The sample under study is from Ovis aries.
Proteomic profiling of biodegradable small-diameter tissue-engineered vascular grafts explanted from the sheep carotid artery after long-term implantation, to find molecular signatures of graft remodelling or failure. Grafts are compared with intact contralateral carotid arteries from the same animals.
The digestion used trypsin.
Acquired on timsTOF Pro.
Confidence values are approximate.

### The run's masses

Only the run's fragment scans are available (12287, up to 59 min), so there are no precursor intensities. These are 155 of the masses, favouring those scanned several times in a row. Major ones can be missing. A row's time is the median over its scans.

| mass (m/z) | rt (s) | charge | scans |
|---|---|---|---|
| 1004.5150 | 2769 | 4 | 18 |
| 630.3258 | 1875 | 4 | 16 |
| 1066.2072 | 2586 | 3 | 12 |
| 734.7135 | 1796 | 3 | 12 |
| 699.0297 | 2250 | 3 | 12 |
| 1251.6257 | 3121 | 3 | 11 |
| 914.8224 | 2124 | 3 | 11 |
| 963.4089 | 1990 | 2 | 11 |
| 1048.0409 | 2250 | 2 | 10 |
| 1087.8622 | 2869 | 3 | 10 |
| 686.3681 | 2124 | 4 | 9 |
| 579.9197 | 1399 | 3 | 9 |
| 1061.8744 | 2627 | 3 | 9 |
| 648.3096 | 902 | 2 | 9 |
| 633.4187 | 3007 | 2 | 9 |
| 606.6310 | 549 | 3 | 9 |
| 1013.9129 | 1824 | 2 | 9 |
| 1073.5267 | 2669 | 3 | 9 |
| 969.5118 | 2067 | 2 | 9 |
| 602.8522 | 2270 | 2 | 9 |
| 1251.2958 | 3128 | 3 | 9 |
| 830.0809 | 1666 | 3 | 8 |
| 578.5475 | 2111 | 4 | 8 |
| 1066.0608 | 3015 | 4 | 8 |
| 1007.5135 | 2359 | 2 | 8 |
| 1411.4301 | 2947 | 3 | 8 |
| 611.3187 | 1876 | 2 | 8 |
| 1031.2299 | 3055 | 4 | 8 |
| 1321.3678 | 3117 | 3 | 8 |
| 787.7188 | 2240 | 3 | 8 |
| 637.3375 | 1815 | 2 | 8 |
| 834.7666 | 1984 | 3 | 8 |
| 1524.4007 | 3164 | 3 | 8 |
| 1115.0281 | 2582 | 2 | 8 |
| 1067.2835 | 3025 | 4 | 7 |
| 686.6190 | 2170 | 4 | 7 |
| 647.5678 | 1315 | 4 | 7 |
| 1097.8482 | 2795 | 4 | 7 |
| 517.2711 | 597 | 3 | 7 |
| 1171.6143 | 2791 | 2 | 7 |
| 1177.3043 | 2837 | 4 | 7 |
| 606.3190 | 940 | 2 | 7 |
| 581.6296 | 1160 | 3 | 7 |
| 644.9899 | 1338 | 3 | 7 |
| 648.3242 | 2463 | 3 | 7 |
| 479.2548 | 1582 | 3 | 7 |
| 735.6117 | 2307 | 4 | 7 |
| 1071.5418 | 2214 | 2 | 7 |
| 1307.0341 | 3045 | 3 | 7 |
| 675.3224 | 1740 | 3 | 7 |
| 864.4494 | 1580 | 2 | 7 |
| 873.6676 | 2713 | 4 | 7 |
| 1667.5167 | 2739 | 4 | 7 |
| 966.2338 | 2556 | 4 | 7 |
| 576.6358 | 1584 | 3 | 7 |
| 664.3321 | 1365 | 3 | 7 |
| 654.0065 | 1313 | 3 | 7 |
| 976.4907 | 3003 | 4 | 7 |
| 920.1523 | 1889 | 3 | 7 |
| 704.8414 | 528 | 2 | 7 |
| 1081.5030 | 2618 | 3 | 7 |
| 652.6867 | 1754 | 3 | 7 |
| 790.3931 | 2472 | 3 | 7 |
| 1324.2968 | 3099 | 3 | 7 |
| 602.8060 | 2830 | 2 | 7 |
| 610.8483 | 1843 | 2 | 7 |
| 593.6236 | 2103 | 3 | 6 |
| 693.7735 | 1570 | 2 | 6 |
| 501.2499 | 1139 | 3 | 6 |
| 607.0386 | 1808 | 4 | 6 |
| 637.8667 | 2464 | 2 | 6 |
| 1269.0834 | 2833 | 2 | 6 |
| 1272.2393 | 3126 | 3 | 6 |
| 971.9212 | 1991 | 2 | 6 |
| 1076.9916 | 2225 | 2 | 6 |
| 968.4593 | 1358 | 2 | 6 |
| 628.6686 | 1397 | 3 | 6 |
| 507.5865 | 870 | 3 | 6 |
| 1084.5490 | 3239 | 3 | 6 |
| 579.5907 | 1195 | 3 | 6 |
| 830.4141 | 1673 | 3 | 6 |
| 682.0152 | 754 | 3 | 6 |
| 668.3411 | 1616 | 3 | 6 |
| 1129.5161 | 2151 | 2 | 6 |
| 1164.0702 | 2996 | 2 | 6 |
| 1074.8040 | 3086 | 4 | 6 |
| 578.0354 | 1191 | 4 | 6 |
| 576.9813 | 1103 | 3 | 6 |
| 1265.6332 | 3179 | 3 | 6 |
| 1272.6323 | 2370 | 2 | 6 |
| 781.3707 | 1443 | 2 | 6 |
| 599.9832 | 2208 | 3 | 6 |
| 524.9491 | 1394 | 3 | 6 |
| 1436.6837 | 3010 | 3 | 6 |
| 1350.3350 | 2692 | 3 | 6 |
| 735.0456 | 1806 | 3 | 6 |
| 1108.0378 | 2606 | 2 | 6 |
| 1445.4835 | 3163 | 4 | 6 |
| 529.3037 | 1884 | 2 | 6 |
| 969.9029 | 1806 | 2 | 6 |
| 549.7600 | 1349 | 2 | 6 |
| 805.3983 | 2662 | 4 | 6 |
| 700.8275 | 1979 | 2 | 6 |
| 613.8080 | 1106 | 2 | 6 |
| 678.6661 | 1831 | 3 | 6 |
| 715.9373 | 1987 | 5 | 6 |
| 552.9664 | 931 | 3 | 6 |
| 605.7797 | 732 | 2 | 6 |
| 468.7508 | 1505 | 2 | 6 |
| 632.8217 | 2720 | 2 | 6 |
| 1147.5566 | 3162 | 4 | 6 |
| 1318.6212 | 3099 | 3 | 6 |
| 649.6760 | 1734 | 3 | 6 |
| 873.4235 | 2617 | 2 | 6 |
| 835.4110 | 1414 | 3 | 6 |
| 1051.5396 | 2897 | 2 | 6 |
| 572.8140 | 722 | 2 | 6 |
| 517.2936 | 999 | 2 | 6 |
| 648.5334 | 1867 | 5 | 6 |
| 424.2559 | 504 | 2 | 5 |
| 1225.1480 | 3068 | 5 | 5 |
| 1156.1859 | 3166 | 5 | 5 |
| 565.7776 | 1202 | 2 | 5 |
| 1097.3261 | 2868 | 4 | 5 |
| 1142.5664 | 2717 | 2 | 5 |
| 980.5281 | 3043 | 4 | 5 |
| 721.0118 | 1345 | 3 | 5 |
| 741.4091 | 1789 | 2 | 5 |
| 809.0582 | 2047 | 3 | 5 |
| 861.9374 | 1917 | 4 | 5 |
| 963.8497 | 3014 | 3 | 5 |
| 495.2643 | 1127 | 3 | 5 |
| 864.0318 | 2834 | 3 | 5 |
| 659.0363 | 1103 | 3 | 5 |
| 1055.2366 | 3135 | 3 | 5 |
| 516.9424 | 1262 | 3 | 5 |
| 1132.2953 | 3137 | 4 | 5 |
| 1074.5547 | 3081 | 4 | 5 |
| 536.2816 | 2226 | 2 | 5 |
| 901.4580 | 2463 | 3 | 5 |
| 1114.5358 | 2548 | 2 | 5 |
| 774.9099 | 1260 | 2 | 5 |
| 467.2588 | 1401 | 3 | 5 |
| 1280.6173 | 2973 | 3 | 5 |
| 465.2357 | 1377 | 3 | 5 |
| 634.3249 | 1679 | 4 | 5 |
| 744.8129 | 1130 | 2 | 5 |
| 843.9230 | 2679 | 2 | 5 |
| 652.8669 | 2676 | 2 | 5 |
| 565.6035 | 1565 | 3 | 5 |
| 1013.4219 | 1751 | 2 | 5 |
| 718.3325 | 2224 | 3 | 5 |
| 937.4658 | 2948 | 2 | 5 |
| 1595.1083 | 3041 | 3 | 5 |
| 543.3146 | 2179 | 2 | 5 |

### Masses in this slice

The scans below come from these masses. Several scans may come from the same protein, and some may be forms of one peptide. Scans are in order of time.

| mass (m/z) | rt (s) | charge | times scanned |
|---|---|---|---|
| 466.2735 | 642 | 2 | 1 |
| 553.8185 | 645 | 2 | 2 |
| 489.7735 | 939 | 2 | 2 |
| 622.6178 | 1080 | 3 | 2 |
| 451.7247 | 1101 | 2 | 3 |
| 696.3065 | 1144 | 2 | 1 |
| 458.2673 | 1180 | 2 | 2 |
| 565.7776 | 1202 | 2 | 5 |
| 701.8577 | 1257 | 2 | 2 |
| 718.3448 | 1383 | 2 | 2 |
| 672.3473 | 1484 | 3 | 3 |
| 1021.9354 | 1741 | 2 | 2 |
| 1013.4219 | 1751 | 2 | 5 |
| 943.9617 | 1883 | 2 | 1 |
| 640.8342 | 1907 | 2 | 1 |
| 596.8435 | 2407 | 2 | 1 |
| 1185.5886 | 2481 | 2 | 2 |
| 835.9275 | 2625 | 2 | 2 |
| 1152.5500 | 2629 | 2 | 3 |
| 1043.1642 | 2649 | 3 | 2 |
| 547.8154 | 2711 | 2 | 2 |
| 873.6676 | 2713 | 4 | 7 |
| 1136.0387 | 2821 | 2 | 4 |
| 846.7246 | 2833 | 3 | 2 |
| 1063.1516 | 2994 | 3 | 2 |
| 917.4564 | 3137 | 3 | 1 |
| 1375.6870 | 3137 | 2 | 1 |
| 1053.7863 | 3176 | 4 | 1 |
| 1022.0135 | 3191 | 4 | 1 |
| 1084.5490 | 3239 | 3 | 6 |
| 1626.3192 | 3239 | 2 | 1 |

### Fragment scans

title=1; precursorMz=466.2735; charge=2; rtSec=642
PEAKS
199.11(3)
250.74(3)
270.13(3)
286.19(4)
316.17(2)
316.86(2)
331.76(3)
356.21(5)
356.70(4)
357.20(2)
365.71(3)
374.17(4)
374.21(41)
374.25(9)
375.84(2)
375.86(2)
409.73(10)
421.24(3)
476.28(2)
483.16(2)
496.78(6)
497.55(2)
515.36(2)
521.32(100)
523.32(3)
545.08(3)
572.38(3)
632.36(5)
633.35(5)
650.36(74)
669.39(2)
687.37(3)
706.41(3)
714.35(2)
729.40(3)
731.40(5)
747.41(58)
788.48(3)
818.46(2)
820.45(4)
Interpretation: LAPEFAKR, 99%
Annotation:
521.32  y4
650.36  y5
747.41  y6
374.21  y6^2+
409.73  y7^2+
374.25  y3
632.36  y5-H2O
633.35  y5-NH3
286.19  y2-NH3
374.17  internal PEF
729.40  y6-H2O
818.46  y7

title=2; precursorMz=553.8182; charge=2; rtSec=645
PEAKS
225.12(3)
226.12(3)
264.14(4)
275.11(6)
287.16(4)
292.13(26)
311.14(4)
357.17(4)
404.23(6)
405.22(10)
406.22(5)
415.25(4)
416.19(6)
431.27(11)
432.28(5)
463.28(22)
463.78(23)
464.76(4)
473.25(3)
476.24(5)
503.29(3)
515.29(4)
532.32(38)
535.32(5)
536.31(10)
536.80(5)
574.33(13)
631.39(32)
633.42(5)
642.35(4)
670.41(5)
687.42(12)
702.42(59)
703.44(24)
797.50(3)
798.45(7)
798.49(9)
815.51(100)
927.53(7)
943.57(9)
Interpretation: YQLAVTQRK, 99%
Annotation:
815.51  y7
702.42  y6
532.32  y4
631.39  y5
292.13  b2
463.78  y8-NH3^2+
463.28  y8-H2O^2+
431.27  y3
405.22  b3
798.49  y7-NH3
943.57  y8
275.11  b2-NH3
476.24  b4
264.14  a2
515.29  y4-NH3
797.50  y7-H2O

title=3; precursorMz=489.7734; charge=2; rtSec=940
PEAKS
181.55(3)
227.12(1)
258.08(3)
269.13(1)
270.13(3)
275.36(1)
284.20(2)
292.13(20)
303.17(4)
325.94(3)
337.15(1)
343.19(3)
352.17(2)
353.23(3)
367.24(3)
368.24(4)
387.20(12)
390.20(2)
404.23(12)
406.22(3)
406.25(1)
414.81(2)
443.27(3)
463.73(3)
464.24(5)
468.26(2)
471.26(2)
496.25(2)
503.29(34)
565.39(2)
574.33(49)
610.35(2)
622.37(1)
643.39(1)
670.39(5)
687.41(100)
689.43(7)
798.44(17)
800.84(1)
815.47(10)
Relative to scan 2, this peptide measures about 128.09 Da lighter. Shared peaks include that scan's b2. Shifted by that mass: scan 2's y4 to 404.23 (y3 here), y5 to 503.29 (y4 here), y6 to 574.33 (y5 here), y7 to 687.41 (y6 here), y8 to 815.47 (y7 here).
Interpretation: YQLAVTQR, 99%
Annotation:
687.41  y6
574.33  y5
503.29  y4
292.13  b2
798.44  y7-NH3
387.20  b3-H2O
404.23  y3
815.47  y7
670.39  y6-NH3
303.17  y2
284.20  internal LAV

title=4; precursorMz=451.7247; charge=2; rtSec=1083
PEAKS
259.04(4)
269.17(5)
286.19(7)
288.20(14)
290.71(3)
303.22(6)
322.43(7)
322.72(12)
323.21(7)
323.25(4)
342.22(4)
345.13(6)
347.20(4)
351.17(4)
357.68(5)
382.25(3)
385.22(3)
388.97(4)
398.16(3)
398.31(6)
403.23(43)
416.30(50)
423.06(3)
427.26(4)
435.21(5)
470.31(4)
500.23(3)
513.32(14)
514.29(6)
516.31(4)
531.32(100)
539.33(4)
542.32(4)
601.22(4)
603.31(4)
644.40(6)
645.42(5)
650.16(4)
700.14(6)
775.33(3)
Interpretation: C(+39.99)DIDIRK, 40%
Annotation:
531.32  y4
416.30  y3
513.32  y4-H2O
286.19  y2-NH3
303.22  y2
644.40  y5
514.29  y4-NH3
259.04  b2

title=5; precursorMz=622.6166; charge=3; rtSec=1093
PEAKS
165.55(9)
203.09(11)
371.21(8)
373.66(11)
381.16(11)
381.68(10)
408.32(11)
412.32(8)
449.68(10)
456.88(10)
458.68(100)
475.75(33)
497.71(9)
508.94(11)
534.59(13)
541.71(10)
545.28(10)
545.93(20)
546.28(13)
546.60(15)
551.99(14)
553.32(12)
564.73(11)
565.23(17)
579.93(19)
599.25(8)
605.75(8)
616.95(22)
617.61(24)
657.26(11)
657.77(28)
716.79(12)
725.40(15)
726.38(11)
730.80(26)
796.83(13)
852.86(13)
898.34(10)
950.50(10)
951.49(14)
Interpretation: no reliable match

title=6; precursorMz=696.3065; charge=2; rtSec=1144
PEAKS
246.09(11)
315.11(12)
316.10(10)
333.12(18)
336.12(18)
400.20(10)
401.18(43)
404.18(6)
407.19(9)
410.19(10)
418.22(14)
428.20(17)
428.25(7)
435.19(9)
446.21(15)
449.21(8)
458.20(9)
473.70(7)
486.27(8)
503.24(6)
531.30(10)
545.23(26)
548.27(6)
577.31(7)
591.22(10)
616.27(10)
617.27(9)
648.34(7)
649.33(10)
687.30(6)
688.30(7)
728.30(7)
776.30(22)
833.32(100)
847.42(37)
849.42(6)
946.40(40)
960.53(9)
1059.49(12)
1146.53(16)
Interpretation: MNSLLGC(+57.02)ASSQHS, 75%
Annotation:
833.32  y8
946.40  y9
545.23  y5
776.30  y7
333.12  b3
428.20  b4-H2O
1146.53  y11
446.21  b4
315.11  b3-H2O
1059.49  y10
246.09  b2
616.27  y6
316.10  b3-NH3
458.20  y4
428.25  internal NSLL
473.70  y9^2+
687.30  parent-H2O^2+

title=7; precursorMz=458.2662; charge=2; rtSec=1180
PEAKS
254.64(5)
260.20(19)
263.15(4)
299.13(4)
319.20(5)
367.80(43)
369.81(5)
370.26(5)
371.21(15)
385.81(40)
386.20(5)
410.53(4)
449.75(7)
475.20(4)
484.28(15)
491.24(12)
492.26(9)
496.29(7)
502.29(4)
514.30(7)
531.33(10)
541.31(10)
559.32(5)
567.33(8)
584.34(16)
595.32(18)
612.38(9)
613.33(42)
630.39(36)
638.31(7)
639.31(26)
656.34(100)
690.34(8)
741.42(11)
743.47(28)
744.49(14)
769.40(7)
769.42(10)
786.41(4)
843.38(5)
Interpretation: (+43.01)-EIVRDIK, 85%
Annotation:
656.34  b5
630.39  y5
743.47  y6
639.31  b5-NH3
260.20  y2
371.21  internal VRD
769.42  b6
531.33  y4
541.31  b4
612.38  y5-H2O
449.75  parent-NH3^2+
514.30  y4-NH3

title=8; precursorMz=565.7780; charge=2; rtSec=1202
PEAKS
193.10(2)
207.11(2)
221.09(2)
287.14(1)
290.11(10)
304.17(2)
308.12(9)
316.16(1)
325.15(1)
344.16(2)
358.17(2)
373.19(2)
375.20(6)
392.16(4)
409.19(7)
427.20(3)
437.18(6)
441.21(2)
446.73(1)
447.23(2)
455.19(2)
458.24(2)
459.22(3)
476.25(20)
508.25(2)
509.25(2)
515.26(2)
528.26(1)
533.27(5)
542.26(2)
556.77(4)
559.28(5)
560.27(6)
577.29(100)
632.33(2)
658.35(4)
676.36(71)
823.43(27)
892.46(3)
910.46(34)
Interpretation: GYSFVTTAER, 99%
Annotation:
577.29  y5
676.36  y6
910.46  y8
823.43  y7
476.25  y4
290.11  b3-H2O
308.12  b3
375.20  y3
560.27  y5-NH3
437.18  b4-H2O
559.28  y5-H2O
556.77  parent-H2O^2+
658.35  y6-H2O
459.22  y4-NH3
892.46  y8-H2O
427.20  a4
193.10  a2
358.17  y3-NH3
221.09  b2
455.19  b4
447.23  y8-H2O^2+ isotope
304.17  y2
458.24  y4-H2O
446.73  y8-H2O^2+
287.14  y2-NH3
528.26  y9-H2O^2+

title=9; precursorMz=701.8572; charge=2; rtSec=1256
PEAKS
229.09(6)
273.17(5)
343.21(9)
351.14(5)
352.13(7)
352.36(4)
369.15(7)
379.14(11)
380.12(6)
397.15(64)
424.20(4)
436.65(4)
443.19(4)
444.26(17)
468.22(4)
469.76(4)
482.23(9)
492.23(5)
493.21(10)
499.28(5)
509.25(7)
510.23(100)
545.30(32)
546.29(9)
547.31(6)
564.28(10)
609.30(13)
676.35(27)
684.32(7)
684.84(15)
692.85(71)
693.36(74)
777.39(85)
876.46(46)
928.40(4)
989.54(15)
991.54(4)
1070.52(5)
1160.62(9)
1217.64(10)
Interpretation: QGGGNLVTMTTAPR, 99%
Annotation:
510.23  b6-NH3
777.39  y7
693.36  parent-H2O^2+ isotope
692.85  parent-H2O^2+
397.15  b5-NH3
876.46  y8
545.30  y5
676.35  y6
444.26  y4
989.54  y9
609.30  b7-NH3
1217.64  y12
343.21  y3
1160.62  y11
509.25  b6-H2O
229.09  internal GGN

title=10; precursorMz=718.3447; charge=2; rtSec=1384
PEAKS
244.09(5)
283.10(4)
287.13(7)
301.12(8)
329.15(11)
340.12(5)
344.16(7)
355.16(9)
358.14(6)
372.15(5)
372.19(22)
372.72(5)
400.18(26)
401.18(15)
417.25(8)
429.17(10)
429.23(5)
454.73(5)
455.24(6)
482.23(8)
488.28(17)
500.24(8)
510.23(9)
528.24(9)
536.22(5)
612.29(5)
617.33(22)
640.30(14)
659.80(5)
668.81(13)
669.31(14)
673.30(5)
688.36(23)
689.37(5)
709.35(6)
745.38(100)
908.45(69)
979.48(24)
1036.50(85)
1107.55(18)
Interpretation: unassigned

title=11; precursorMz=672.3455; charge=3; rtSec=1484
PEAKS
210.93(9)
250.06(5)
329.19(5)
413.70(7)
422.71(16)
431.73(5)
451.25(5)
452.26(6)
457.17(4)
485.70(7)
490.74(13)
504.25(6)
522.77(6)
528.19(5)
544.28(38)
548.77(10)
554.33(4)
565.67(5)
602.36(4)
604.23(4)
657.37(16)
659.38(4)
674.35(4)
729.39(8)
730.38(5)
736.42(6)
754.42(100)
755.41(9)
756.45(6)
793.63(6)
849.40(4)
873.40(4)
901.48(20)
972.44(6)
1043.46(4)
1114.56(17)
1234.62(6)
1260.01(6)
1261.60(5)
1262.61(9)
Interpretation: KQLETEDQAAFPLGGASPR, 90%
Annotation:
754.42  y8
544.28  y6
422.71  b7^2+
657.37  y7
548.77  b10-H2O^2+
736.42  y8-H2O
329.19  y7^2+
1261.60  b11
451.25  y9^2+

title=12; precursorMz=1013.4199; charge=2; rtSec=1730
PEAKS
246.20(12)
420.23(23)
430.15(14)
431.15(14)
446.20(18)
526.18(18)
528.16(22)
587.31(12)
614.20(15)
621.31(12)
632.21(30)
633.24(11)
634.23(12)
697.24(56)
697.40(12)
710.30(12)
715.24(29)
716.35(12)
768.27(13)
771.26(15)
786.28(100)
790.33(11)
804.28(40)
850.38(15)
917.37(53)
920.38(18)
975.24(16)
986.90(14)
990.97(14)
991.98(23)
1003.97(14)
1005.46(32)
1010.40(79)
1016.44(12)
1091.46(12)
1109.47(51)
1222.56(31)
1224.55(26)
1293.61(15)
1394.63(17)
Interpretation: C(+39.99)EEETTALVC(+57.02)DNGSGLC(+57.02)K, 35%
Annotation:
786.28  b7-H2O
1010.40  y9
917.37  b8
1109.47  y10
804.28  b7
1222.56  y11
715.24  b6-H2O
420.23  y3
1394.63  y13
850.38  y8
1293.61  y12
621.31  y6
1016.44  b9
1091.46  y10-H2O

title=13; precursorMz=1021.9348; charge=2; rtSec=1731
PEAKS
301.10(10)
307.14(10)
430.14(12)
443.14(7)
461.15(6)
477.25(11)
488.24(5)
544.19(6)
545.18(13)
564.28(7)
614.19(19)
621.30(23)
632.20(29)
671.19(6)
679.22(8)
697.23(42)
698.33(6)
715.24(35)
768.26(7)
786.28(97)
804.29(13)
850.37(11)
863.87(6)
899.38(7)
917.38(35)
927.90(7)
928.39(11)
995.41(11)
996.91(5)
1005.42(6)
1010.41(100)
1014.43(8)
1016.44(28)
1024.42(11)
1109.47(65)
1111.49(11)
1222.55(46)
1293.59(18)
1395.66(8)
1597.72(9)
Interpretation: C(+57.02)EEETTALVC(+57.02)DNGSGLC(+57.02)K, 90%
Annotation:
1010.41  y9
1109.47  y10
1222.55  y11
621.30  y6
1293.59  y12
850.37  y8
477.25  y4
307.14  y2
564.28  y5

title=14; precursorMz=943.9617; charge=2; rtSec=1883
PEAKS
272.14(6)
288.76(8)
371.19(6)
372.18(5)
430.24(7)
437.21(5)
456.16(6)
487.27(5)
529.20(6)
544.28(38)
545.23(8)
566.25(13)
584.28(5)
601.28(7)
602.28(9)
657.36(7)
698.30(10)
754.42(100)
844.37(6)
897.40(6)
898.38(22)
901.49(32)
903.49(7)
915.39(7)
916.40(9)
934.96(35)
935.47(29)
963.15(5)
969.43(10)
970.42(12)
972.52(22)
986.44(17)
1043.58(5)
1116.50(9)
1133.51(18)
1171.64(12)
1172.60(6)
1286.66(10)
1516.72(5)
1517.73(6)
Relative to scan 11, the neutral mass is about 128.11 Da lighter. The peaks in common include scan 11's y6, y7 and y8. Shifted by that mass: scan 11's b11 to 1133.51 (b10 here).
Interpretation: QLETEDQAAFPLGGASPR, 99%
Annotation:
754.42  y8
544.28  y6
934.96  parent-H2O^2+
901.49  y9
898.38  b8-NH3
972.52  y10
1133.51  b10
986.44  b9
1171.64  y12
969.43  b9-NH3
698.30  b6-H2O
1286.66  y13
1116.50  b10-NH3
430.24  y4
601.28  b5
657.36  y7
915.39  b8
371.19  b3
844.37  b7
1517.73  y15 isotope
897.40  b8-H2O
487.27  y5
1516.72  y15
1043.58  y11

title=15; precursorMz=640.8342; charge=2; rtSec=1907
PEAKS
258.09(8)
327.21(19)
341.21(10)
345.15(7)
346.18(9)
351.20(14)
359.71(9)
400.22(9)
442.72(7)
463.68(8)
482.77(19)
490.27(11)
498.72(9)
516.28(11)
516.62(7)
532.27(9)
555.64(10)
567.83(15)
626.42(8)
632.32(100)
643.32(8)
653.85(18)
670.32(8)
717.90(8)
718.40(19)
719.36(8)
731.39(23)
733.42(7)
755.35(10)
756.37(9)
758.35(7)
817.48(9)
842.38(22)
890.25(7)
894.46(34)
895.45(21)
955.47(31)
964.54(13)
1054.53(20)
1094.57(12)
Interpretation: VSSLYVPC(+57.02)LSR, 90%
Annotation:
632.32  y5
894.46  y7
731.39  y6
1094.57  y9
532.27  b5-H2O

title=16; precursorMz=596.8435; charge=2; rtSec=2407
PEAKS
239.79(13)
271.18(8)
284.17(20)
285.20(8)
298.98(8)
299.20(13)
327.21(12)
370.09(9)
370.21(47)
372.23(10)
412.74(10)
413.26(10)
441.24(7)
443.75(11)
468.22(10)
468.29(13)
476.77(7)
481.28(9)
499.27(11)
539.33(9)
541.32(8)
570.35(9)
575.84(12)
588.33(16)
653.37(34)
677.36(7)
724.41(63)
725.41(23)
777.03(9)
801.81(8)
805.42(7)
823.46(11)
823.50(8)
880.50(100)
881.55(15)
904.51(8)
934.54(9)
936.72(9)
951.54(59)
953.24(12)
Interpretation: LQAQQRLAHK, 90%
Annotation:
880.50  y7
951.54  y8
725.41  b6
284.17  y2
588.33  parent-NH3^2+
468.29  y4
441.24  b4

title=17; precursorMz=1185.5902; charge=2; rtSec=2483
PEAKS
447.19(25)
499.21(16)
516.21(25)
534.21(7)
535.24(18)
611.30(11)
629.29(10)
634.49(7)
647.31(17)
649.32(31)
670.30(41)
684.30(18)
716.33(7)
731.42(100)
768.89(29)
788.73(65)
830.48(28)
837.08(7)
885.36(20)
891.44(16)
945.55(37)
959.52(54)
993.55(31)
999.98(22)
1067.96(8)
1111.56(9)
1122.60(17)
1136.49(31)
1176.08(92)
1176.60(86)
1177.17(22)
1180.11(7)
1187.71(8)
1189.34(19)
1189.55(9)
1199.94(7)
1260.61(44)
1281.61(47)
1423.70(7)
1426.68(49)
Interpretation: no peptide assigned

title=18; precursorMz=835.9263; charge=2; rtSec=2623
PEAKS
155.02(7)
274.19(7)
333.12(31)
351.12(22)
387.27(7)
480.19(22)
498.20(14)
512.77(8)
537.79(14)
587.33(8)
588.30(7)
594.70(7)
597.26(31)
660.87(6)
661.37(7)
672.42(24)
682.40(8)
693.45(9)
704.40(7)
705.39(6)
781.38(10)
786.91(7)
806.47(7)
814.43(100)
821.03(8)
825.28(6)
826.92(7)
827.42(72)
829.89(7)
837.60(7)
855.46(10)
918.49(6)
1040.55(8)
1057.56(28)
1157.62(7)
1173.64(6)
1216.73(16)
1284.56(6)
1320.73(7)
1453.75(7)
Interpretation: (+43.01)-GYSFVTTAEREIVR, 40%
Annotation:
827.42  parent-NH3^2+
597.26  b5
333.12  b3-H2O
1057.56  y9-NH3
672.42  y5
480.19  b4-H2O
351.12  b3
498.20  b4
855.46  y7-NH3
587.33  y10^2+
387.27  y3
826.92  parent-H2O^2+
274.19  y2
661.37  y11^2+ isotope
1320.73  y11
1173.64  y10
1284.56  b11
660.87  y11^2+

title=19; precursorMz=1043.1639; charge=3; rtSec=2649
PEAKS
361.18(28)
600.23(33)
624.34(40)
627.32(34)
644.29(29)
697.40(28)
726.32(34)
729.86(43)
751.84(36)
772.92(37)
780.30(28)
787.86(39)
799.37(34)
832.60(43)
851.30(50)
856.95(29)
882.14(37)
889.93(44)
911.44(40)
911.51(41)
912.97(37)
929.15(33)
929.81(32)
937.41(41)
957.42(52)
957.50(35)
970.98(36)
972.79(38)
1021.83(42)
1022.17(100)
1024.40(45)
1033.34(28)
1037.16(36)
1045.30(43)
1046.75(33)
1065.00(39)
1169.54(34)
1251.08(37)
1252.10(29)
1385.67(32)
Interpretation: no reliable match

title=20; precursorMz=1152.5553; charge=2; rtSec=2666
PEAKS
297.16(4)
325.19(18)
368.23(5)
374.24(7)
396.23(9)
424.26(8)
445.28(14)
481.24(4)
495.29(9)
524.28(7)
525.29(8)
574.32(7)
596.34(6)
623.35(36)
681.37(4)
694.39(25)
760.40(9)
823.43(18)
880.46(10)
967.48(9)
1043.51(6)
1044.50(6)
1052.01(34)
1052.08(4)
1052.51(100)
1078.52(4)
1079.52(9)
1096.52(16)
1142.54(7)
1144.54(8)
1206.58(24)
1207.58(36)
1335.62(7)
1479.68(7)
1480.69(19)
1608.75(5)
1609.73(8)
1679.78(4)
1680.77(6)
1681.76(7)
Interpretation: YYQPIPHSWHNGERVHQR, 60%
Annotation:
1480.69  b12
1609.73  b13
Further peaks fit a co-eluting peptide: AQPVQVAEGSEPDSFWEALGGK/2 at m/z 1151.55, with b3 297.16, y4 374.24, b4 396.23, b5 524.28, y6 574.32, b6 623.35, b7 694.39, y7 760.40, b8 823.43, b10 967.48, b11 1096.52, y11 1206.58, y12 1335.62, y14 1479.68

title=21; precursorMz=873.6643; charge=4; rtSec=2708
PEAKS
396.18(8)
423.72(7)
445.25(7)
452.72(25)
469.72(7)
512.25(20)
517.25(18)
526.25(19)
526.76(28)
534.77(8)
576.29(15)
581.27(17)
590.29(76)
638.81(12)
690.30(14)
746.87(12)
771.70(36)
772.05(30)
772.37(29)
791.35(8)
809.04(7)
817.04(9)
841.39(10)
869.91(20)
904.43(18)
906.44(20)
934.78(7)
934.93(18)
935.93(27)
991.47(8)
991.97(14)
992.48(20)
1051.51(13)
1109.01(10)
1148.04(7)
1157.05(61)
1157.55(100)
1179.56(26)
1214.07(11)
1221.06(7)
Interpretation: FRC(+57.02)PETLFQPSFIGMESAGIHETTYNSIMK, 90%
Annotation:
1157.55  y21^2+ isotope
590.29  b9^2+
1157.05  y21^2+
771.70  y21^3+
1179.56  b9
452.72  b7^2+
992.48  y18^2+ 2nd isotope
906.44  b15^2+
526.25  b8^2+
904.43  b7
934.93  y17^2+
517.25  b8-H2O^2+
581.27  b9-H2O^2+
690.30  b5
991.97  y18^2+ isotope
1051.51  b8
746.87  b12-H2O^2+
638.81  b10^2+
991.47  y18^2+
396.18  b6^2+
791.35  b6
1148.04  y21-H2O^2+
1221.06  y22^2+
934.78  y25^3+

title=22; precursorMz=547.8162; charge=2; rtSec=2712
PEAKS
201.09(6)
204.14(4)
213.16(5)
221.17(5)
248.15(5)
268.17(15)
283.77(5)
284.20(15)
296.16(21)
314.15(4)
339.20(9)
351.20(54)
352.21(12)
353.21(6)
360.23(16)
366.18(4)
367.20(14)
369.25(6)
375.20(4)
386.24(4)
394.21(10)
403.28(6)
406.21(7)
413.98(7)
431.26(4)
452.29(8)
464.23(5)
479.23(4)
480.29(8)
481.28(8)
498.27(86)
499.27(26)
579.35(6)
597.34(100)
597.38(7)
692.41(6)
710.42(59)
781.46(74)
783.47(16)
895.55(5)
Interpretation: EALAIVFFGK, 99%
Annotation:
597.34  y5
498.27  y4
781.46  y7
710.42  y6
351.20  y3
296.16  b3-H2O
360.23  internal IVF
284.20  internal AIV
367.20  b4-H2O
394.21  internal VFF
201.09  b2
369.25  internal ALAI
579.35  b6-H2O

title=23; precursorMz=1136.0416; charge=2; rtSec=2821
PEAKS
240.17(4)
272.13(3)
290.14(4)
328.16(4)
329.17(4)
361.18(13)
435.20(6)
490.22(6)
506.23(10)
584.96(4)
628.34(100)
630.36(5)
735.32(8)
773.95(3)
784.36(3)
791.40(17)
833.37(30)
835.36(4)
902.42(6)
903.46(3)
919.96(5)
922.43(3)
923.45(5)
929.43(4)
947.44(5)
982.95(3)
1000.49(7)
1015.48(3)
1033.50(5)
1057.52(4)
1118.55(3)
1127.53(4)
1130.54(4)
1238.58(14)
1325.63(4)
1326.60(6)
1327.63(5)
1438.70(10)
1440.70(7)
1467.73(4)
Interpretation: (+43.01)-DLYANNVLSGGTTMYPGIADR, 85%
Annotation:
628.34  y6
833.37  b7
791.40  y7
1238.58  y12
361.18  y3
1438.70  y14
506.23  b4
1000.49  y19^2+
1033.50  b9
1127.53  parent-NH3^2+
1325.63  y13
290.14  y2
929.43  b8-NH3
328.16  internal NNV
272.13  y2-H2O
1015.48  b9-H2O
922.43  y8

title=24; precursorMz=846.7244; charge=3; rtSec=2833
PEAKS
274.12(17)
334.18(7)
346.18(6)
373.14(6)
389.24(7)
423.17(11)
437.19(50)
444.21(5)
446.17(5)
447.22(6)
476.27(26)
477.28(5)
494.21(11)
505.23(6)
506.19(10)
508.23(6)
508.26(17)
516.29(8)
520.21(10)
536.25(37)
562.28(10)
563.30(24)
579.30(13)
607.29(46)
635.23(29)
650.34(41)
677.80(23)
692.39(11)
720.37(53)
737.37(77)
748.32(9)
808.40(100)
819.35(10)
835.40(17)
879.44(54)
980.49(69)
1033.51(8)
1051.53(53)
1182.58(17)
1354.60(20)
Interpretation: unassigned

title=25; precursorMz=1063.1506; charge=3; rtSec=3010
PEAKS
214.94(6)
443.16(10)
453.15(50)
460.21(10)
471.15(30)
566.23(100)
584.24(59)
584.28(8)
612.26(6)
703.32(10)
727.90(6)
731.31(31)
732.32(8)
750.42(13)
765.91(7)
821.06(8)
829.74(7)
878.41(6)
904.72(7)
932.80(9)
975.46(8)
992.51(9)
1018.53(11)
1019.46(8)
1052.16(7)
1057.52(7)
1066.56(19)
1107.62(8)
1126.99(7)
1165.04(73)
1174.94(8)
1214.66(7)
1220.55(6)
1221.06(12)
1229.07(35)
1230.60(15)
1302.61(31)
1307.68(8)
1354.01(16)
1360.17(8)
Interpretation: C(+39.99)PETLFQPSFIGMESAGIHETTYNSIM(+15.99)K, 20%; or C(+39.99)PETLFQPSFIGM(+15.99)ESAGIHETTYNSIMK, 15%
Annotation, assuming the first:
566.23  b5-H2O
1165.04  y21^2+
584.24  b5
453.15  b4-H2O
1229.07  y22^2+
731.31  b6
1302.61  y23^2+
471.15  b4
443.16  a4
1220.55  y22-NH3^2+

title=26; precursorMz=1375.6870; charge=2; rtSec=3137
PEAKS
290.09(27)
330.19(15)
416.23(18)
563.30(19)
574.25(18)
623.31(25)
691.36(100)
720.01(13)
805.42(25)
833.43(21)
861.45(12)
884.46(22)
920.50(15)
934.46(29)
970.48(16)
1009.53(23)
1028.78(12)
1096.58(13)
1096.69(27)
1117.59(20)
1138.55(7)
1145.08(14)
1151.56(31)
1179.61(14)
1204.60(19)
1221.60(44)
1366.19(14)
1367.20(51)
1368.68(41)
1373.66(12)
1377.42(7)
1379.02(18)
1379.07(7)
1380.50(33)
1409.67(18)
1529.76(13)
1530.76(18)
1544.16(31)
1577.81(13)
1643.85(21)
Interpretation: FSVQGSQVTSSLWTFSFGLGAFSGPR, 90%
Annotation:
691.36  y7
1367.20  parent-NH3^2+
1221.60  b12
934.46  b9
805.42  a8
833.43  b8
563.30  y5
1204.60  b12-NH3
1530.76  y14 isotope
416.23  y4
1145.08  y22^2+
1529.76  y14
861.45  y9

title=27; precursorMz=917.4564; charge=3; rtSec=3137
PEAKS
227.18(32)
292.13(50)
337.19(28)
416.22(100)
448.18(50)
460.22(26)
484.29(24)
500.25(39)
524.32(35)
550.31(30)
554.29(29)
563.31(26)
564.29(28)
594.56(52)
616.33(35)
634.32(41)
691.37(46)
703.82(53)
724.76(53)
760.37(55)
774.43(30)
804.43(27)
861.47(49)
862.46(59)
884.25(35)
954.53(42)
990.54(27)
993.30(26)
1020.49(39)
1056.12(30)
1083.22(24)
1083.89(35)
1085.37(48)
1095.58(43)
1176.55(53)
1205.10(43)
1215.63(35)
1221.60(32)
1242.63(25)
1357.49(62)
Same neutral mass as scan 26, in a different charge state and at about the same time. Shared peaks include that scan's b12, y4 and y9.
Interpretation: FSVQGSQVTSSLWTFSFGLGAFSGPR, 60%
Annotation:
416.22  y4
861.47  y9
634.32  y6
616.33  y6-H2O
1221.60  b12
804.43  y8
1242.63  y12

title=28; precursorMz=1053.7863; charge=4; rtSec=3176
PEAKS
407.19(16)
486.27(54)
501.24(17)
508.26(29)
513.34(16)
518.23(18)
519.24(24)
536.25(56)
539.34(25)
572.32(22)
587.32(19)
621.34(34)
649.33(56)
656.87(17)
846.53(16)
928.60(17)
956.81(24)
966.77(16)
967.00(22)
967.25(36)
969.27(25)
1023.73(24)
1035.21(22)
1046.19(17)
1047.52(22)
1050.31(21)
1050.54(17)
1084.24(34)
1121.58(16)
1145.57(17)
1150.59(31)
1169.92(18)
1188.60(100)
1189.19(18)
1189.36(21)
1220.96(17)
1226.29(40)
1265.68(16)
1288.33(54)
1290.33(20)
Interpretation: YSVWIGGSILASLSTFQQMWISKQEYDEAGPSIVHRK, 60%
Annotation:
1188.60  y32^3+
649.33  b5
536.25  b4
1288.33  y34^3+
1226.29  y33^3+
621.34  a5
1150.59  y30^3+
508.26  a4
539.34  y4
1046.19  y27^3+
1121.58  y29^3+

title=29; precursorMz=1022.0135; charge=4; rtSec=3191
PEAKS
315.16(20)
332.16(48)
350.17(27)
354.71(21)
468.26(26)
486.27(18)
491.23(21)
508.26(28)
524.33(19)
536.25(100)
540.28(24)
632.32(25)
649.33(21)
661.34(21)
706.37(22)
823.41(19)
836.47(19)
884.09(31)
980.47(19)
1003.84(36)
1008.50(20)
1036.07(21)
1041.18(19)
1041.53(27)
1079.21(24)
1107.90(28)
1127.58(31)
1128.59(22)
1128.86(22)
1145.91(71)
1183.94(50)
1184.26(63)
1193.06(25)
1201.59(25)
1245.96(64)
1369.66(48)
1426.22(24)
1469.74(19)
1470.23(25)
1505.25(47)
Interpretation: YSVWIGGSILASLSTFQQMWISKQ(+0.98)EYDEAGPSIVHR, 50%; or YSVWIGGSILASLSTFQQMWISKQEYDEAGPSIVHR via the M+1 peak, 25%
Annotation, assuming the first:
536.25  b4
1245.96  y33^3+
1183.94  y32^3+
1369.66  y23^2+
332.16  b3-H2O
1505.25  y26^2+
1003.84  y26^3+
508.26  a4
1041.53  y27^3+
350.17  b3
1193.06  y20-H2O^2+
1079.21  y28^3+
1426.22  y24^2+
706.37  b6
354.71  y6^2+
649.33  b5
1008.50  y17^2+
524.33  y4
836.47  y8
486.27  internal SVWI

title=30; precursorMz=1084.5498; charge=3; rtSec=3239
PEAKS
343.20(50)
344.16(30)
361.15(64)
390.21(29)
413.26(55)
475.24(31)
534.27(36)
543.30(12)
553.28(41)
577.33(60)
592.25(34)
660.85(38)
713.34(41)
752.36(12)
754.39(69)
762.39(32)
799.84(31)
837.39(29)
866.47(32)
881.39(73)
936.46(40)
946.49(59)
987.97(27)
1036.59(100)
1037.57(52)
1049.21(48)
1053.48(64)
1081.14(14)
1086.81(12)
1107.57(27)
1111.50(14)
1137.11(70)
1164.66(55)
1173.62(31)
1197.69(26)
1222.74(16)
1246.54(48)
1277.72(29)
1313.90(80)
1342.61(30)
Interpretation: MTQIMFETFNVPAMYVAIQAVLSLYASGR, 90%
Annotation:
1036.59  y10
881.39  b7
361.15  b3
343.20  internal TQI
553.28  y5
866.47  y8
1342.61  b11
390.21  y4
1277.72  y12
1111.50  b9-H2O
752.36  b6

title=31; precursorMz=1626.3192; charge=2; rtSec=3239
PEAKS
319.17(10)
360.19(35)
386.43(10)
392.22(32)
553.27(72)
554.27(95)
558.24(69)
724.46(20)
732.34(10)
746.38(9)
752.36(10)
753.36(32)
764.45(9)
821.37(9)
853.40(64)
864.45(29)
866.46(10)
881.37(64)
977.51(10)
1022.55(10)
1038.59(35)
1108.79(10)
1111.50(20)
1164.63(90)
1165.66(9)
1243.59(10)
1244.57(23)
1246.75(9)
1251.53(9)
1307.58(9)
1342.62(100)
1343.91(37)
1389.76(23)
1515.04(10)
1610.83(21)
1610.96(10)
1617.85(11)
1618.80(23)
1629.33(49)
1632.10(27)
The same neutral mass as scan 30, in a different charge state and at about the same time. Recurring here: that scan's b7, b11, y5 and y8.
Interpretation: MTQIMFETFNVPAMYVAIQAVLSLYASGR, 60%
Annotation:
1342.62  b11
1164.63  y11
553.27  y5
881.37  b7
1111.50  b9-H2O
319.17  y3
866.46  y8

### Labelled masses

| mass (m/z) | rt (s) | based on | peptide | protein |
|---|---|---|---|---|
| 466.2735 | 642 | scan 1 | LAPEFAKR | Prdx6 |
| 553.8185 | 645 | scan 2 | YQLAVTQRK | Amine oxidase (A0A836A0U1) |
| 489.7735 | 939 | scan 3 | YQLAVTQR | Amine oxidase (A0A836A0U1) |
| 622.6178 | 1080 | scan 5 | unknown | - |
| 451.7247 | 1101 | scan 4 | C(+39.99)DIDIRK (only a guess) | a variant or close relative of ACTB, if the peptide is right |
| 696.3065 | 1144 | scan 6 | MNSLLGC(+57.02)ASSQHS (uncertain) | - |
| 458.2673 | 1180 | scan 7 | (+43.01)-EIVRDIK | ACTB |
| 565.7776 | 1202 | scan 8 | GYSFVTTAER | a variant or close relative of ACTB |
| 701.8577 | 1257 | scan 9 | QGGGNLVTMTTAPR | Amine oxidase (A0A836A0U1) |
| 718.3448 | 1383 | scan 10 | unknown | - |
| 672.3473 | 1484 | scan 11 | KQLETEDQAAFPLGGASPR | Amine oxidase (A0A836A0U1) |
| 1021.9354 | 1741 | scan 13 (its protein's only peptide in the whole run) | C(+57.02)EEETTALVC(+57.02)DNGSGLC(+57.02)K | STAM-binding protein (A0A836AIV6) (rests on one peptide) |
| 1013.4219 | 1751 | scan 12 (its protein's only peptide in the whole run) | C(+39.99)EEETTALVC(+57.02)DNGSGLC(+57.02)K (only a guess) | STAM-binding protein (A0A836AIV6), if the peptide is right (rests on one peptide) |
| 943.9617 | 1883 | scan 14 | QLETEDQAAFPLGGASPR | Amine oxidase (A0A836A0U1) |
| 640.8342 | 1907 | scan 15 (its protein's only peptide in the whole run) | VSSLYVPC(+57.02)LSR | SORBS1 (rests on one peptide) |
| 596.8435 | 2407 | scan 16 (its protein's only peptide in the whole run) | LQAQQRLAHK | POLE (rests on one peptide) |
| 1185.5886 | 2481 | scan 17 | unknown | - |
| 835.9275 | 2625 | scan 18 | (+43.01)-GYSFVTTAEREIVR (only a guess) | a variant or close relative of ACTB, if the peptide is right |
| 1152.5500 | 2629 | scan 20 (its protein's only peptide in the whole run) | YYQPIPHSWHNGERVHQR (uncertain) | SEC16B, if the peptide is right (rests on one peptide) |
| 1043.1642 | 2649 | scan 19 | unknown | - |
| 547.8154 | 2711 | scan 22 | EALAIVFFGK | Amine oxidase (A0A836A0U1) |
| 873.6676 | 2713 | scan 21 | FRC(+57.02)PETLFQPSFIGMESAGIHETTYNSIMK | a variant or close relative of ACTB |
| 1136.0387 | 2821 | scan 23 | (+43.01)-DLYANNVLSGGTTMYPGIADR | a variant or close relative of ACTB |
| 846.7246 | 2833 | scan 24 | unknown | - |
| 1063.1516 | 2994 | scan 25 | C(+39.99)PETLFQPSFIGMESAGIHETTYNSIM(+15.99)K (only a guess) | a variant or close relative of ACTB, if the peptide is right |
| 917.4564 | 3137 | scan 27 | FSVQGSQVTSSLWTFSFGLGAFSGPR (uncertain) | Amine oxidase (A0A836A0U1), if the peptide is right |
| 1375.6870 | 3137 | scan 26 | FSVQGSQVTSSLWTFSFGLGAFSGPR | Amine oxidase (A0A836A0U1) |
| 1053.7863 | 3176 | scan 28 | YSVWIGGSILASLSTFQQMWISKQEYDEAGPSIVHRK (uncertain) | a variant or close relative of ACTB, if the peptide is right |
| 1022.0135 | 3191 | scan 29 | YSVWIGGSILASLSTFQQMWISKQ(+0.98)EYDEAGPSIVHR (only a guess) | a variant or close relative of ACTB, if the peptide is right |
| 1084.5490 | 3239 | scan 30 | MTQIMFETFNVPAMYVAIQAVLSLYASGR | a variant or close relative of ACTB |
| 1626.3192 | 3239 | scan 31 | MTQIMFETFNVPAMYVAIQAVLSLYASGR (uncertain) | a variant or close relative of ACTB, if the peptide is right |

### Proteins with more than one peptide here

- Scans 2, 3, 9, 11, 14, 22 and 26: 7 peptides of Amine oxidase (JEQ12_002717, A0A836A0U1). These scans cover residues 123-132, 203-216, 323-348, 567-585 and 630-638 of its 763 residues. Scan 27 may belong here too.
- Scans 7, 8, 21, 23 and 30: 5 peptides of Actin, cytoplasmic 1 (ACTB, P60713) or of its close relatives. Scans 4, 18, 25, 28, 29 and 31 may belong here too.